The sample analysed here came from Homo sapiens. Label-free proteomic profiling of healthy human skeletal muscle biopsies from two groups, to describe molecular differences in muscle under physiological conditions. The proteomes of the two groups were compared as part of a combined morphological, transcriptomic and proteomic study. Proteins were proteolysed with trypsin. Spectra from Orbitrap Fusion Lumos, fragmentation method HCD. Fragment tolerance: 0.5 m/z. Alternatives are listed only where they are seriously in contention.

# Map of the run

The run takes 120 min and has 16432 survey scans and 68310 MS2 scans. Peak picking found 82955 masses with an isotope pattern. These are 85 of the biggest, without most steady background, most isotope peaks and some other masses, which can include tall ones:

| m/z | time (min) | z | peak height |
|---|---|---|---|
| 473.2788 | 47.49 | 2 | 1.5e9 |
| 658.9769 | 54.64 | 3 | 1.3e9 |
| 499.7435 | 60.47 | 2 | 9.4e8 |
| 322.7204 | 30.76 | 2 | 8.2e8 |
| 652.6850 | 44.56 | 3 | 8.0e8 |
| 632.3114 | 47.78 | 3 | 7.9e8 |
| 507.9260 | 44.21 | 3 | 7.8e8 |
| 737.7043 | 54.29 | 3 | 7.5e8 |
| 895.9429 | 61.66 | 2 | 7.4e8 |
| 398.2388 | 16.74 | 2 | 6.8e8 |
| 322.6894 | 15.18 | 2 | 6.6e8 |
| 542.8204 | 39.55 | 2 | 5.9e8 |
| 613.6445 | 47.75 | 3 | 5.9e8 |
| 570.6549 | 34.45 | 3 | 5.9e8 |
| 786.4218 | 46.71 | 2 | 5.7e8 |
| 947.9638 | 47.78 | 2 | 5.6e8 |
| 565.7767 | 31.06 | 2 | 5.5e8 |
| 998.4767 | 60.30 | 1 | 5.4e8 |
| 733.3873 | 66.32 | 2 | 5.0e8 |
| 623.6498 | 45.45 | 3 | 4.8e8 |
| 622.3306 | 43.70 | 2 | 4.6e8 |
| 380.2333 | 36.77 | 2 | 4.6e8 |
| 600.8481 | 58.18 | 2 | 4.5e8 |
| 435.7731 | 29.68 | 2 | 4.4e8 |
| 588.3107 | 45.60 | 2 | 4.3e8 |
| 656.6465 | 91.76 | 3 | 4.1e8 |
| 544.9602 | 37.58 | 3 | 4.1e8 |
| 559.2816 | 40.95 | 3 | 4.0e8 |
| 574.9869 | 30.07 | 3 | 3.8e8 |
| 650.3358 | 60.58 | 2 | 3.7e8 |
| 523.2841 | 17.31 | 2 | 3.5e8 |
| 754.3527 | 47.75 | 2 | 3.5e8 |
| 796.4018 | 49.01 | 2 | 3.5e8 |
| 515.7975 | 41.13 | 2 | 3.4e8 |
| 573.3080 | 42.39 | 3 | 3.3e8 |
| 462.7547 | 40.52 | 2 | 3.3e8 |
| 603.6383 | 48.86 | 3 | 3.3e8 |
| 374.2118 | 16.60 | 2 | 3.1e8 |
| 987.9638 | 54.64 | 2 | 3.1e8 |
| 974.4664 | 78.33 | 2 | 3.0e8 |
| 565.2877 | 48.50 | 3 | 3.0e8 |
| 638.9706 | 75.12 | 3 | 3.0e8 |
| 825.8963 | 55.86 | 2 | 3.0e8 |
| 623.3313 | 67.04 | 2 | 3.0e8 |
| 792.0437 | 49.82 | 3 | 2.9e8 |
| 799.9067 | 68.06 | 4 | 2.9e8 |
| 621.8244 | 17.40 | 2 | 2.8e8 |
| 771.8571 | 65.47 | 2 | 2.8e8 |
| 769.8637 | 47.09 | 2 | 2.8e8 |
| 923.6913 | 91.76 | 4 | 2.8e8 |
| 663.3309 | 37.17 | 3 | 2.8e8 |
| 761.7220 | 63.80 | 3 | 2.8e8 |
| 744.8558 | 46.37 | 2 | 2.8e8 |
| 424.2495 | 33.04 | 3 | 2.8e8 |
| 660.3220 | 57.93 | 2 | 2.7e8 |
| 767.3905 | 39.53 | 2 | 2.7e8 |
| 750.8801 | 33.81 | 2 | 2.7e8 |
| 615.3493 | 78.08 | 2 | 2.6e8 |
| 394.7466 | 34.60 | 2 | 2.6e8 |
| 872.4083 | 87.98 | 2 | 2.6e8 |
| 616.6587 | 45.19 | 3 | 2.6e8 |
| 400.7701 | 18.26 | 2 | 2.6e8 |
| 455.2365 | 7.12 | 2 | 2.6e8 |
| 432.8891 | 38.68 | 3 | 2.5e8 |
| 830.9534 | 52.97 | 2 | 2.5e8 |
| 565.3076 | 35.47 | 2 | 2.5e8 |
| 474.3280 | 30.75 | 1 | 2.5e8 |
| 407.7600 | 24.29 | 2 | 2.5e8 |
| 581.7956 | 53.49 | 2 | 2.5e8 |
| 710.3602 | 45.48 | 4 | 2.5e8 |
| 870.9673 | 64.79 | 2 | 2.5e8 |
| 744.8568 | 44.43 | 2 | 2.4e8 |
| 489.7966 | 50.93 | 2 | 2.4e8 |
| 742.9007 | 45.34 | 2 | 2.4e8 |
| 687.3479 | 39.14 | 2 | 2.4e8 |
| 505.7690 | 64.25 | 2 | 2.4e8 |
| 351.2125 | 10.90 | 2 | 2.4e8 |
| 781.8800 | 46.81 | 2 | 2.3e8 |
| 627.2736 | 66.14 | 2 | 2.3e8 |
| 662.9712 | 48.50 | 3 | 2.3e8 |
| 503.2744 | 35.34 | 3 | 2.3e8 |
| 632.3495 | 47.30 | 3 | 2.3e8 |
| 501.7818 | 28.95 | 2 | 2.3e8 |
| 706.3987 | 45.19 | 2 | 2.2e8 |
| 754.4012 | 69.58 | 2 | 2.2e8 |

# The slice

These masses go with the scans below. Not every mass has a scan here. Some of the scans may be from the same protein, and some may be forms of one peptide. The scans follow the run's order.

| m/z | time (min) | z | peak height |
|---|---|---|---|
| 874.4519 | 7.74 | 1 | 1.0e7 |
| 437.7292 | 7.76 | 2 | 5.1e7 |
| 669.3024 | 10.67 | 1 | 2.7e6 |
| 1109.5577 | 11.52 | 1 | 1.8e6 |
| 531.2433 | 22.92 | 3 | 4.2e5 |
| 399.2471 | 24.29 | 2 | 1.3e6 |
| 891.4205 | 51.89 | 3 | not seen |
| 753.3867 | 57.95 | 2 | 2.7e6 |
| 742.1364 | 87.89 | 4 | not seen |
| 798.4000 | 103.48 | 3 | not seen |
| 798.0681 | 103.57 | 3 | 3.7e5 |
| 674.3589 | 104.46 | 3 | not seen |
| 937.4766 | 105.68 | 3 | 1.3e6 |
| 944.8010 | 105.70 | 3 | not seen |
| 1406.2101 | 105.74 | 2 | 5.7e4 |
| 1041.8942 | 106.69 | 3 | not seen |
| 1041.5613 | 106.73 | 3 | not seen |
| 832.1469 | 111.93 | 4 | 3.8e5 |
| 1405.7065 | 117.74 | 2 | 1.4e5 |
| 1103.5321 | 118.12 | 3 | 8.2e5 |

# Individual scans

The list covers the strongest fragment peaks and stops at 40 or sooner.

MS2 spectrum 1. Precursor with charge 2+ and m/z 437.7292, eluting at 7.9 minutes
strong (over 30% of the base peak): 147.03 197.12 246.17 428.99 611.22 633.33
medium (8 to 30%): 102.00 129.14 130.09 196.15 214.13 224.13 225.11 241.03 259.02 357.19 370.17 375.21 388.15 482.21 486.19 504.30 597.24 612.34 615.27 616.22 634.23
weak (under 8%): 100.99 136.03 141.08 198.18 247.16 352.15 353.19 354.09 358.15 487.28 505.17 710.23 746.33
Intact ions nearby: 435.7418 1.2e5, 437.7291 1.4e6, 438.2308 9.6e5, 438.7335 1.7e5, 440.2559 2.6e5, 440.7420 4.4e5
Candidate: QLEEEVK (prob. 90%)
From: Myosin-7 (MYH7, P12883) (or a close relative)
Fragment annotation: 100.99: a(1), 129.14: y(1)-H2O, 130.09: y(1)-NH3, 147.03: y(1), 214.13: a(2), 224.13: b(2)-H2O, 246.17: y(2), 353.19: b(3)-H2O, 354.09: b(3)-NH3, 357.19: y(3)-H2O, 375.21: y(3), 428.99: prec-H2O++, 482.21: b(4)-H2O, 486.19: y(4)-H2O, 504.30: y(4), 505.17: y(4) iso1, 611.22: b(5)-H2O, 612.34: b(5)-H2O iso1, 615.27: y(5)-H2O, 616.22: y(5)-H2O iso1, 633.33: y(5), 634.23: y(5) iso1, 710.23: b(6)-H2O, 746.33: y(6)

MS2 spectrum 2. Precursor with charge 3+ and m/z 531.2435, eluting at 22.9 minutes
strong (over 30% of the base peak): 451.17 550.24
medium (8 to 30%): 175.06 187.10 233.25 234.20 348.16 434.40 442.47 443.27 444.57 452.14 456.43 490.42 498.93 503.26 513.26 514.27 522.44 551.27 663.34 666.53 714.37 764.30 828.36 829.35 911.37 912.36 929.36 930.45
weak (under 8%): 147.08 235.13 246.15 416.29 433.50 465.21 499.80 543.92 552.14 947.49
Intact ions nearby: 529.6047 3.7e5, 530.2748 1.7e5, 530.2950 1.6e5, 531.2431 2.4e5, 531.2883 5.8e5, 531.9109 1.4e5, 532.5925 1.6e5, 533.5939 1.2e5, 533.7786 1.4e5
Candidate: FN[+0.9840]AHGDANTIVCNSK (prob. 70%) / FNAHGDAN[+0.9840]TIVCNSK (prob. 10%)
From: Galectin-1 (LGALS1, P09382), if the peptide is right
Fragment annotation for the leading candidate: 147.08: y(1), 234.20: y(2), 246.15: b(2)-NH3, 348.16: y(3), 451.17: y(4), 452.14: y(4) iso1, 465.21: b(9)++, 550.24: y(5), 551.27: y(5) iso1, 663.34: y(6), 714.37: b(7) or b(14)-H2O++, 764.30: y(7), 828.36: b(8), 829.35: b(8) iso1, 911.37: b(9)-H2O, 912.36: b(9)-H2O iso1, 929.36: b(9), 930.45: b(9) iso1

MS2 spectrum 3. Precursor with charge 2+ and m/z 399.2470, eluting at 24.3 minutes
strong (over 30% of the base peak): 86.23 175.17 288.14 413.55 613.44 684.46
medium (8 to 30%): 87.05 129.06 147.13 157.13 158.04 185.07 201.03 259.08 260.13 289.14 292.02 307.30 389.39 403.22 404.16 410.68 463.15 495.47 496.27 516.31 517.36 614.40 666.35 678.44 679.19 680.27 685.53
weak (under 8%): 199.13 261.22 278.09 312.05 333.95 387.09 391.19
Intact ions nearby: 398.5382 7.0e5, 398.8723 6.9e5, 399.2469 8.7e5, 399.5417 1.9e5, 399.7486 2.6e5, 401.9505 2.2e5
Candidate: IAPEVLR (prob. 30%) / LAPEVLR (prob. 30%) / LAPEVIR (prob. 30%)
From: Serine/threonine-protein kinase D1 (PRKD1, Q15139) (or a close relative)
Fragment annotation for the leading candidate: 157.13: a(2) or y(1)-H2O, 175.17: y(1), 185.07: b(2), 288.14: y(2), 307.30: y(5)++, 333.95: y(6)-H2O++, 516.31: y(4), 613.44: y(5), 614.40: y(5) iso1, 684.46: y(6), 685.53: y(6) iso1

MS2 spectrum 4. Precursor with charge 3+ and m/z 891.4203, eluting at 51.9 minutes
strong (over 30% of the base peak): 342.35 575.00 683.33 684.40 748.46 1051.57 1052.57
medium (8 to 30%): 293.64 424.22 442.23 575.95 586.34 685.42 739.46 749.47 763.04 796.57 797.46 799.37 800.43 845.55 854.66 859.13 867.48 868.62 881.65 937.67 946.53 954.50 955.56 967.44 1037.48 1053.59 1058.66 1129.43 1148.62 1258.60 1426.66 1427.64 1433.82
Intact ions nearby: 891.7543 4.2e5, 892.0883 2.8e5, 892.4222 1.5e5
Candidate: none found

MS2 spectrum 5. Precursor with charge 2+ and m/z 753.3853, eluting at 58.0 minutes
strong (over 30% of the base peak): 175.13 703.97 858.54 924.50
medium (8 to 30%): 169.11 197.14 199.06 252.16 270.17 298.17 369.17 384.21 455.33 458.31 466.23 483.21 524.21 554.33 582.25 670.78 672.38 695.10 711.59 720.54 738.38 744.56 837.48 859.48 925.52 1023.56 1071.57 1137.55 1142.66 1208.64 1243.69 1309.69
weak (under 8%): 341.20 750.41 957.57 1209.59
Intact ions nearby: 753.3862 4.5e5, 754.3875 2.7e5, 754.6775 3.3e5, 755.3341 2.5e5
Candidate: VPTANVSVVDLTC[+31.9898]R (prob. 40%)
From: Glyceraldehyde-3-phosphate dehydrogenase (GAPDH, P04406), if the peptide is right
Fragment annotation: 169.11: a(2), 175.13: y(1), 197.14: b(2), 270.17: a(3), 298.17: b(3), 341.20: a(4), 369.17: b(4), 455.33: a(5), 466.23: b(5)-NH3, 483.21: b(5), 524.21: y(4), 554.33: a(6), 582.25: b(6), 695.10: y(13)-H2O++, 703.97: y(13)++, 738.38: y(6), 744.56: prec-H2O++, 750.41: b(8)-H2O, 837.48: y(7), 924.50: y(8), 925.52: y(8) iso1, 1023.56: y(9), 1137.55: y(10), 1208.64: y(11), 1209.59: y(11) iso1, 1309.69: y(12)

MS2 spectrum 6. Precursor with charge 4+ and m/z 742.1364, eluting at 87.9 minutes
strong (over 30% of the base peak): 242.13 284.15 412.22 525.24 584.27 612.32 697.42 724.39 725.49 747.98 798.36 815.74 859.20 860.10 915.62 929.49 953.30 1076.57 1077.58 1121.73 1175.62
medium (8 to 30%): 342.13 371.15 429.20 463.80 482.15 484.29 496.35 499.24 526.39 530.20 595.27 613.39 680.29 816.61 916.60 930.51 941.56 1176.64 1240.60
Candidate: LQAELGIPGEQISPEDIVFMTIYHHK (prob. 99%)
From: Isopentenyl-diphosphate delta-isomerase 2 (IDI2, Q9BXS1)
Fragment annotation: 242.13: b(2), 284.15: y(2), 584.27: y(4), 595.27: b(6)-NH3, 612.32: b(6), 613.39: b(6) iso1, 680.29: y(5)-NH3, 697.42: y(5), 725.49: b(7), 747.98: y(19)+++, 798.36: y(6), 815.74: y(13)++, 859.20: y(14)++, 915.62: y(15)++, 929.49: y(7), 930.51: y(7) iso1, 1076.57: y(8), 1077.58: y(8) iso1, 1175.62: y(9), 1176.64: y(9) iso1

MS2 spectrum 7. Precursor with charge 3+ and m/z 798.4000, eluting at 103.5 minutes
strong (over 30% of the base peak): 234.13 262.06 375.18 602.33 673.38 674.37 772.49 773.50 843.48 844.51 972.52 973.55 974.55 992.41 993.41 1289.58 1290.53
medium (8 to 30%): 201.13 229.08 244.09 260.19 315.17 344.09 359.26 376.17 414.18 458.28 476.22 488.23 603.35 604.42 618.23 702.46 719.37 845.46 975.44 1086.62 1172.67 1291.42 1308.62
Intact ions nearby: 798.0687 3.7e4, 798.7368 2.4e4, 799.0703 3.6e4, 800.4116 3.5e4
Candidate: NFLTQDSADLDSIEAVANEVLK isolated at M+1 (prob. 85%)
From: Laminin subunit beta-1 (LAMB1, P07942)
Fragment annotation: 234.13: a(2), 244.09: b(2)-H2O, 260.19: y(2), 262.06: b(2), 359.26: y(3), 375.18: b(3), 376.17: b(3) iso1, 458.28: b(4)-H2O, 476.22: b(4), 488.23: y(4), 602.33: y(5), 603.35: y(5) iso1, 673.38: y(6), 674.37: y(6) iso1, 719.37: b(6), 772.49: y(7), 773.50: y(7) iso1, 843.48: y(8), 844.51: y(8) iso1, 972.52: y(9), 992.41: b(9), 1172.67: y(11), 1289.58: b(12)-H2O, 1290.53: b(12)-H2O iso1

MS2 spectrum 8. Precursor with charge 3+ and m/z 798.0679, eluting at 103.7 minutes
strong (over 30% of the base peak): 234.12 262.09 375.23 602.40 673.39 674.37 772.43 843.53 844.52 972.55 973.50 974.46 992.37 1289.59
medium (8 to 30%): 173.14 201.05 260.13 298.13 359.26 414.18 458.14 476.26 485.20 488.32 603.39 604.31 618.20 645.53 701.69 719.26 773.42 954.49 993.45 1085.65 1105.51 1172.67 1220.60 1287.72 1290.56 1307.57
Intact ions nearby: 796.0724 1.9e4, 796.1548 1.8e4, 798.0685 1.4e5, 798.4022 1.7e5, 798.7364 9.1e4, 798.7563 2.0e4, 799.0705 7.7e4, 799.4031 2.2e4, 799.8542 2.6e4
Candidate: NFLTQDSADLDSIEAVANEVLK (prob. 99%)
From: Laminin subunit beta-1 (LAMB1, P07942)
Fragment annotation: 234.12: a(2), 260.13: y(2), 262.09: b(2), 359.26: y(3), 375.23: b(3), 476.26: b(4), 488.32: y(4), 602.40: y(5), 603.39: y(5) iso1, 604.31: b(5), 645.53: b(12)-H2O++, 673.39: y(6), 674.37: y(6) iso1, 719.26: b(6), 772.43: y(7), 773.42: y(7) iso1, 843.53: y(8), 844.52: y(8) iso1, 954.49: y(9)-H2O, 972.55: y(9), 973.50: y(9) iso1, 992.37: b(9), 993.45: b(9) iso1, 1085.65: y(10), 1105.51: b(10), 1172.67: y(11), 1220.60: b(11), 1287.72: y(12), 1289.59: b(12)-H2O, 1290.56: b(12)-H2O iso1, 1307.57: b(12)

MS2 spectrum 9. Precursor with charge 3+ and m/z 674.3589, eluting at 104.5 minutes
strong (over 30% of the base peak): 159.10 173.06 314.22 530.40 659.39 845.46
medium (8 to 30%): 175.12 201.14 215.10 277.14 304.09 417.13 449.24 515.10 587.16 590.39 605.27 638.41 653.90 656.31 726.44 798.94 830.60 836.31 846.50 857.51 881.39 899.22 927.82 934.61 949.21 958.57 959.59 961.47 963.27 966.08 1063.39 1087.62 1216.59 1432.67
Candidate: SILYLSQEELWELLER (prob. 99%)
From: Isopentenyl-diphosphate delta-isomerase 2 (IDI2, Q9BXS1)
Fragment annotation: 159.10: immonium W, 173.06: a(2), 175.12: y(1), 201.14: b(2), 304.09: y(2), 314.22: b(3), 417.13: y(3), 449.24: a(4), 530.40: y(4), 590.39: b(5), 659.39: y(5), 845.46: y(6), 846.50: y(6) iso1, 934.61: b(8), 958.57: y(7), 959.59: y(7) iso1, 1063.39: b(9), 1087.62: y(8), 1216.59: y(9)

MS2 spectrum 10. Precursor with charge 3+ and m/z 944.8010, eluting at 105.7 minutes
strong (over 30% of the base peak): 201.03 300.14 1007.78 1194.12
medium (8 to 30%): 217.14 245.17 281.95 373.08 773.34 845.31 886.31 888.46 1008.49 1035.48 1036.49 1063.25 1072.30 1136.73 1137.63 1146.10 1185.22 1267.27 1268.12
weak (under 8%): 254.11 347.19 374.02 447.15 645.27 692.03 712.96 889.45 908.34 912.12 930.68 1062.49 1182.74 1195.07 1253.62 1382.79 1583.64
Candidate: EAVFPFQPGSVAEVCITFDQANLTVK with a sodium ion in place of a proton (+21.982 Da) (unlocalised) (prob. 40%)
From: Galectin-1 (LGALS1, P09382), if the peptide is right
Fragment annotation: 201.03: b(2), 300.14: b(3), 347.19: y(3), 447.15: b(4), 645.27: y(6), 773.34: y(7), 888.46: y(8), 930.68: y(17)++, 1007.78: y(19)++, 1035.48: y(9), 1062.49: y(20)-H2O++, 1136.73: y(10) or y(21)-NH3++, 1267.27: y(23)++, 1583.64: b(15)

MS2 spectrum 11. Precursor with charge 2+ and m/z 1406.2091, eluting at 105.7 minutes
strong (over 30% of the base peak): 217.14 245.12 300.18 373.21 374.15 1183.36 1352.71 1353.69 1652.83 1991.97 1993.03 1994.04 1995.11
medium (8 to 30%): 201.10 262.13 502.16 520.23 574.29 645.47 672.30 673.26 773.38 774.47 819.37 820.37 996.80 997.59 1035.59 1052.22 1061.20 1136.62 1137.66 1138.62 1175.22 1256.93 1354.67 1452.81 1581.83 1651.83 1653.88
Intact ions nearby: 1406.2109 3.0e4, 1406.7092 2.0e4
Candidate: EAVFPFQPGSVAEVCITFDQ[+0.9840]ANLTVK (prob. 50%) / EAVFPFQPGSVAEVCITFDQANLTVK isolated at M+1 (prob. 40%)
From: Galectin-1 (LGALS1, P09382)
Fragment annotation for the leading candidate: 201.10: b(2), 300.18: b(3), 574.29: y(5), 645.47: y(6), 673.26: b(6)-H2O, 774.47: y(7), 819.37: b(7), 1052.22: y(20)-H2O++, 1061.20: y(20)++, 1137.66: y(10), 1138.62: y(10) iso1, 1183.36: y(22)++, 1256.93: y(23)++, 1353.69: y(12), 1354.67: y(12) iso1, 1452.81: y(13), 1581.83: y(14), 1652.83: y(15), 1653.88: y(15) iso1, 1993.03: y(19), 1994.04: y(19) iso1

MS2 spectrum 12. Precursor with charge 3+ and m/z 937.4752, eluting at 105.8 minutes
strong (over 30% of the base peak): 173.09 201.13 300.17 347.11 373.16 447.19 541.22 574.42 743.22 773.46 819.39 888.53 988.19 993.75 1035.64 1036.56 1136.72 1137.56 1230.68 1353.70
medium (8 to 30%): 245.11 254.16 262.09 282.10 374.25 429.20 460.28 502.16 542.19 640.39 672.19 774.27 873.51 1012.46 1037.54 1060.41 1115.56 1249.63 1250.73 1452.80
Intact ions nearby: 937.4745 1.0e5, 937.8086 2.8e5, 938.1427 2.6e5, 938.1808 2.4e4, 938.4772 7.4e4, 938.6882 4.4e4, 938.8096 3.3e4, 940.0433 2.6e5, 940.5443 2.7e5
Candidate: EAVFPFQPGSVAEVCITFDQANLTVK (prob. 90%)
From: Galectin-1 (LGALS1, P09382)
Fragment annotation: 173.09: a(2), 201.13: b(2), 282.10: b(3)-H2O, 300.17: b(3), 347.11: y(3), 429.20: b(4)-H2O, 447.19: b(4), 460.28: y(4), 574.42: y(5), 773.46: y(7), 774.27: y(7) iso1, 819.39: b(7), 888.53: y(8), 1035.64: y(9), 1036.56: y(9) iso1, 1060.41: b(10) or y(20)++, 1136.72: y(10), 1137.56: y(10) iso1, 1230.68: b(12), 1249.63: y(11)

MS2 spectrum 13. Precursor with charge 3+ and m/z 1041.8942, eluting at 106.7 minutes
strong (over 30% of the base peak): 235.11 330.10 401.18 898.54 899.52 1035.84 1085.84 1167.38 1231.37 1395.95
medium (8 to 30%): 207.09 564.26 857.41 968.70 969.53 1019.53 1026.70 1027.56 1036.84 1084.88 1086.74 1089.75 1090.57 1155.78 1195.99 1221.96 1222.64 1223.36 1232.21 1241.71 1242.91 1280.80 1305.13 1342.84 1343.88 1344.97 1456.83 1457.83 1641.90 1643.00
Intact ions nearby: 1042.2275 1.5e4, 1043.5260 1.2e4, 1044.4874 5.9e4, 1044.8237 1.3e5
Candidate: YAVDDVQYVDEIASVLTSQ[+0.9840]KPSVLLTLR (prob. 75%) / YAVDDVQYVDEIASVLTSQKPSVLLTLR isolated at M+1 (prob. 5%)
From: Xaa-Pro dipeptidase (PEPD, P12955)
Fragment annotation for the leading candidate: 207.09: a(2), 235.11: b(2), 401.18: y(7)++, 564.26: b(5), 857.41: y(16)++, 898.54: y(8), 1026.70: y(9), 1027.56: y(19)-NH3++ or y(19)-H2O++, 1085.84: y(20)++, 1155.78: y(10), 1167.38: y(21)++, 1222.64: y(22)-NH3++ or y(22)-H2O++, 1231.37: y(22)++, 1242.91: y(11), 1280.80: y(23)++, 1395.95: y(25)++, 1456.83: y(13), 1457.83: y(13) iso1, 1643.00: y(15)

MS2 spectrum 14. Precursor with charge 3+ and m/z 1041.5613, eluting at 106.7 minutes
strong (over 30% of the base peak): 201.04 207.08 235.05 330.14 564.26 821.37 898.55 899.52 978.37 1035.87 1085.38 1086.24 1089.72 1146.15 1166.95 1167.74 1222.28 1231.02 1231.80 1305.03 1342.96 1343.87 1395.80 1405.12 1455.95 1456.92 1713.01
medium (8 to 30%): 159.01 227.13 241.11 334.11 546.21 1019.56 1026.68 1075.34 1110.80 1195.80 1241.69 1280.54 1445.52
Candidate: YAVDDVQYVDEIASVLTSQKPSVLLTLR (prob. 99%)
From: Xaa-Pro dipeptidase (PEPD, P12955)
Fragment annotation: 207.08: a(2), 235.05: b(2), 334.11: b(3), 546.21: b(5)-H2O, 564.26: b(5), 821.37: y(15)++, 898.55: y(8), 899.52: y(8) iso1, 978.37: y(18)++, 1026.68: y(9), 1085.38: y(20)++, 1166.95: y(21)++, 1231.02: y(22)++, 1241.69: y(11), 1280.54: b(11)-NH3 or y(23)++, 1342.96: y(12), 1343.87: y(12) iso1, 1455.95: y(13), 1456.92: y(13) iso1, 1713.01: y(16)

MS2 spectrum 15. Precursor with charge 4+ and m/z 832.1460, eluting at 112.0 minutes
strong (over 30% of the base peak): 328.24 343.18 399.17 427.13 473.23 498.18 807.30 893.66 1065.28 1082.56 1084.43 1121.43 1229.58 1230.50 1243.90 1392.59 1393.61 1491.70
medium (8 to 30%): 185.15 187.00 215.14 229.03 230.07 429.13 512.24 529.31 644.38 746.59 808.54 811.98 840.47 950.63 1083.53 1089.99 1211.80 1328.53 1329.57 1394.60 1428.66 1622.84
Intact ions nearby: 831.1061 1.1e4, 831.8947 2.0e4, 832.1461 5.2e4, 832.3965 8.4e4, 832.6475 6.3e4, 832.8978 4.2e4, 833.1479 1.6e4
Candidate: VDIVAINDPFIDLNYMVYM[+15.9949]FQYDSTHGK isolated at M+1 (prob. 65%) / VDIVAINDPFIDLN[+0.9840]YMVYM[+15.9949]FQYDSTHGK (prob. 20%)
From: Glyceraldehyde-3-phosphate dehydrogenase (GAPDH, P04406)
Fragment annotation for the leading candidate: 187.00: a(2) or y(2)-NH3, 215.14: b(2), 328.24: b(3), 427.13: b(4), 498.18: b(5), 512.24: y(5)-NH3, 529.31: y(5), 644.38: y(6), 746.59: y(12)++, 807.30: y(7), 811.98: y(13)++, 840.47: b(8), 893.66: y(14)++, 950.63: y(15)++, 1082.56: y(9), 1083.53: y(9) iso1, 1121.43: y(18)++, 1229.58: y(10), 1230.50: y(10) iso1, 1392.59: y(11), 1393.61: y(11) iso1, 1491.70: y(12), 1622.84: y(13)

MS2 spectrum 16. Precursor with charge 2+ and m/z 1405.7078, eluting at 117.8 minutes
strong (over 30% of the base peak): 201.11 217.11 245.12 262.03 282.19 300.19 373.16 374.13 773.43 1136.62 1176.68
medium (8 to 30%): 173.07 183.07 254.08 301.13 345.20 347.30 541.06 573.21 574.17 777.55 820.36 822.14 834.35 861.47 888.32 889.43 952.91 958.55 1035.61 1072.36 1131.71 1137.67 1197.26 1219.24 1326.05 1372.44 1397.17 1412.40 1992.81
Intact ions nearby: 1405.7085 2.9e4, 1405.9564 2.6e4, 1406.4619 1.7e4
The same neutral mass as scan 12, at another charge, but 12 min later. Recurring here: scan 12's b(2), b(3), y(3), y(7), y(9) and y(10).
Candidate: EAVFPFQPGSVAEVCITFDQANLTVK (prob. 90%)
From: Galectin-1 (LGALS1, P09382)
Fragment annotation: 173.07: a(2), 183.07: b(2)-H2O, 201.11: b(2), 282.19: b(3)-H2O, 300.19: b(3), 347.30: y(3), 773.43: y(7), 1035.61: y(9), 1131.71: a(11), 1136.62: y(10), 1137.67: y(10) iso1

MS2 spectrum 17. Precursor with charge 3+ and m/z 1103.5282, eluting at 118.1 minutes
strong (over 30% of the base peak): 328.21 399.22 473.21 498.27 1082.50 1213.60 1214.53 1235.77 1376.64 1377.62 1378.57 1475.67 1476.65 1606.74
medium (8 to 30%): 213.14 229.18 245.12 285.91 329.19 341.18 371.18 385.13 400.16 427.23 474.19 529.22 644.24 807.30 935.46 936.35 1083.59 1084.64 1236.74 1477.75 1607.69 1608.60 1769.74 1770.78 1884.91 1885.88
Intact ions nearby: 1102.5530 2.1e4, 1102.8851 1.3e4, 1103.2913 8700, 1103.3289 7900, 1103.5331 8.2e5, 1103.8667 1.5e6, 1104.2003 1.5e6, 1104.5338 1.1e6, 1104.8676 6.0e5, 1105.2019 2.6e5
Candidate: VDIVAINDPFIDLNYMVYMFQYDSTHGK (prob. 99%)
From: Glyceraldehyde-3-phosphate dehydrogenase (GAPDH, P04406)
Fragment annotation: 328.21: b(3), 341.18: y(3), 399.22: a(4), 427.23: b(4), 498.27: b(5), 529.22: y(5), 644.24: y(6), 807.30: y(7), 935.46: y(8), 1082.50: y(9), 1083.59: y(9) iso1, 1213.60: y(10), 1376.64: y(11), 1377.62: y(11) iso1, 1475.67: y(12), 1606.74: y(13), 1607.69: y(13) iso1, 1769.74: y(14), 1770.78: y(14) iso1

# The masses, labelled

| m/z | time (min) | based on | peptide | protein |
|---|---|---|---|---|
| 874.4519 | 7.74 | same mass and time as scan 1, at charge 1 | QLEEEVK | MYH7 (or a close relative) |
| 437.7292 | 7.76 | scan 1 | QLEEEVK | MYH7 (or a close relative) |
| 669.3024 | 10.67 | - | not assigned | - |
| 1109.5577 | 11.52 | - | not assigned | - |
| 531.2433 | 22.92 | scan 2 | FN[+0.9840]AHGDANTIVCNSK (uncertain) | LGALS1, if the peptide is right |
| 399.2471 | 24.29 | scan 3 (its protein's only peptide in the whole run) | IAPEVLR (I or L uncertain) | PRKD1 (or a close relative) (rests on one peptide) |
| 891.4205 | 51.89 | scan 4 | not assigned | - |
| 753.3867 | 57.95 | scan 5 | VPTANVSVVDLTC[+31.9898]R (only a guess) | GAPDH, if the peptide is right |
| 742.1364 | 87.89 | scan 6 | LQAELGIPGEQISPEDIVFMTIYHHK | IDI2 |
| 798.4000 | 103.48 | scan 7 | NFLTQDSADLDSIEAVANEVLK isolated at M+1 | LAMB1 |
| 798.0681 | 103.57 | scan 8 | NFLTQDSADLDSIEAVANEVLK | LAMB1 |
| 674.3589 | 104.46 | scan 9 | SILYLSQEELWELLER | IDI2 |
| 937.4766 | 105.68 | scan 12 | EAVFPFQPGSVAEVCITFDQANLTVK | LGALS1 |
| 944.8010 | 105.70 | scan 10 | EAVFPFQPGSVAEVCITFDQANLTVK + a sodium ion in place of a proton (+21.982 Da) (site open) (only a guess) | LGALS1, if the peptide is right |
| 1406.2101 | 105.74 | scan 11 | EAVFPFQPGSVAEVCITFDQ[+0.9840]ANLTVK (uncertain) | LGALS1 |
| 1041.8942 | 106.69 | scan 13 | YAVDDVQYVDEIASVLTSQ[+0.9840]KPSVLLTLR (uncertain) | PEPD |
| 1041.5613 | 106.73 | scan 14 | YAVDDVQYVDEIASVLTSQKPSVLLTLR | PEPD |
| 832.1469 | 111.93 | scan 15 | VDIVAINDPFIDLNYMVYM[+15.9949]FQYDSTHGK isolated at M+1 (uncertain) | GAPDH |
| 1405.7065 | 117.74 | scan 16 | EAVFPFQPGSVAEVCITFDQANLTVK | LGALS1 |
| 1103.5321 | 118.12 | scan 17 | VDIVAINDPFIDLNYMVYMFQYDSTHGK | GAPDH |

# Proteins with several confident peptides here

- Scans 6 and 9: 2 peptides of Isopentenyl-diphosphate delta-isomerase 2 (IDI2, Q9BXS1). These scans cover residues 112-137 and 170-185 of its 227 residues.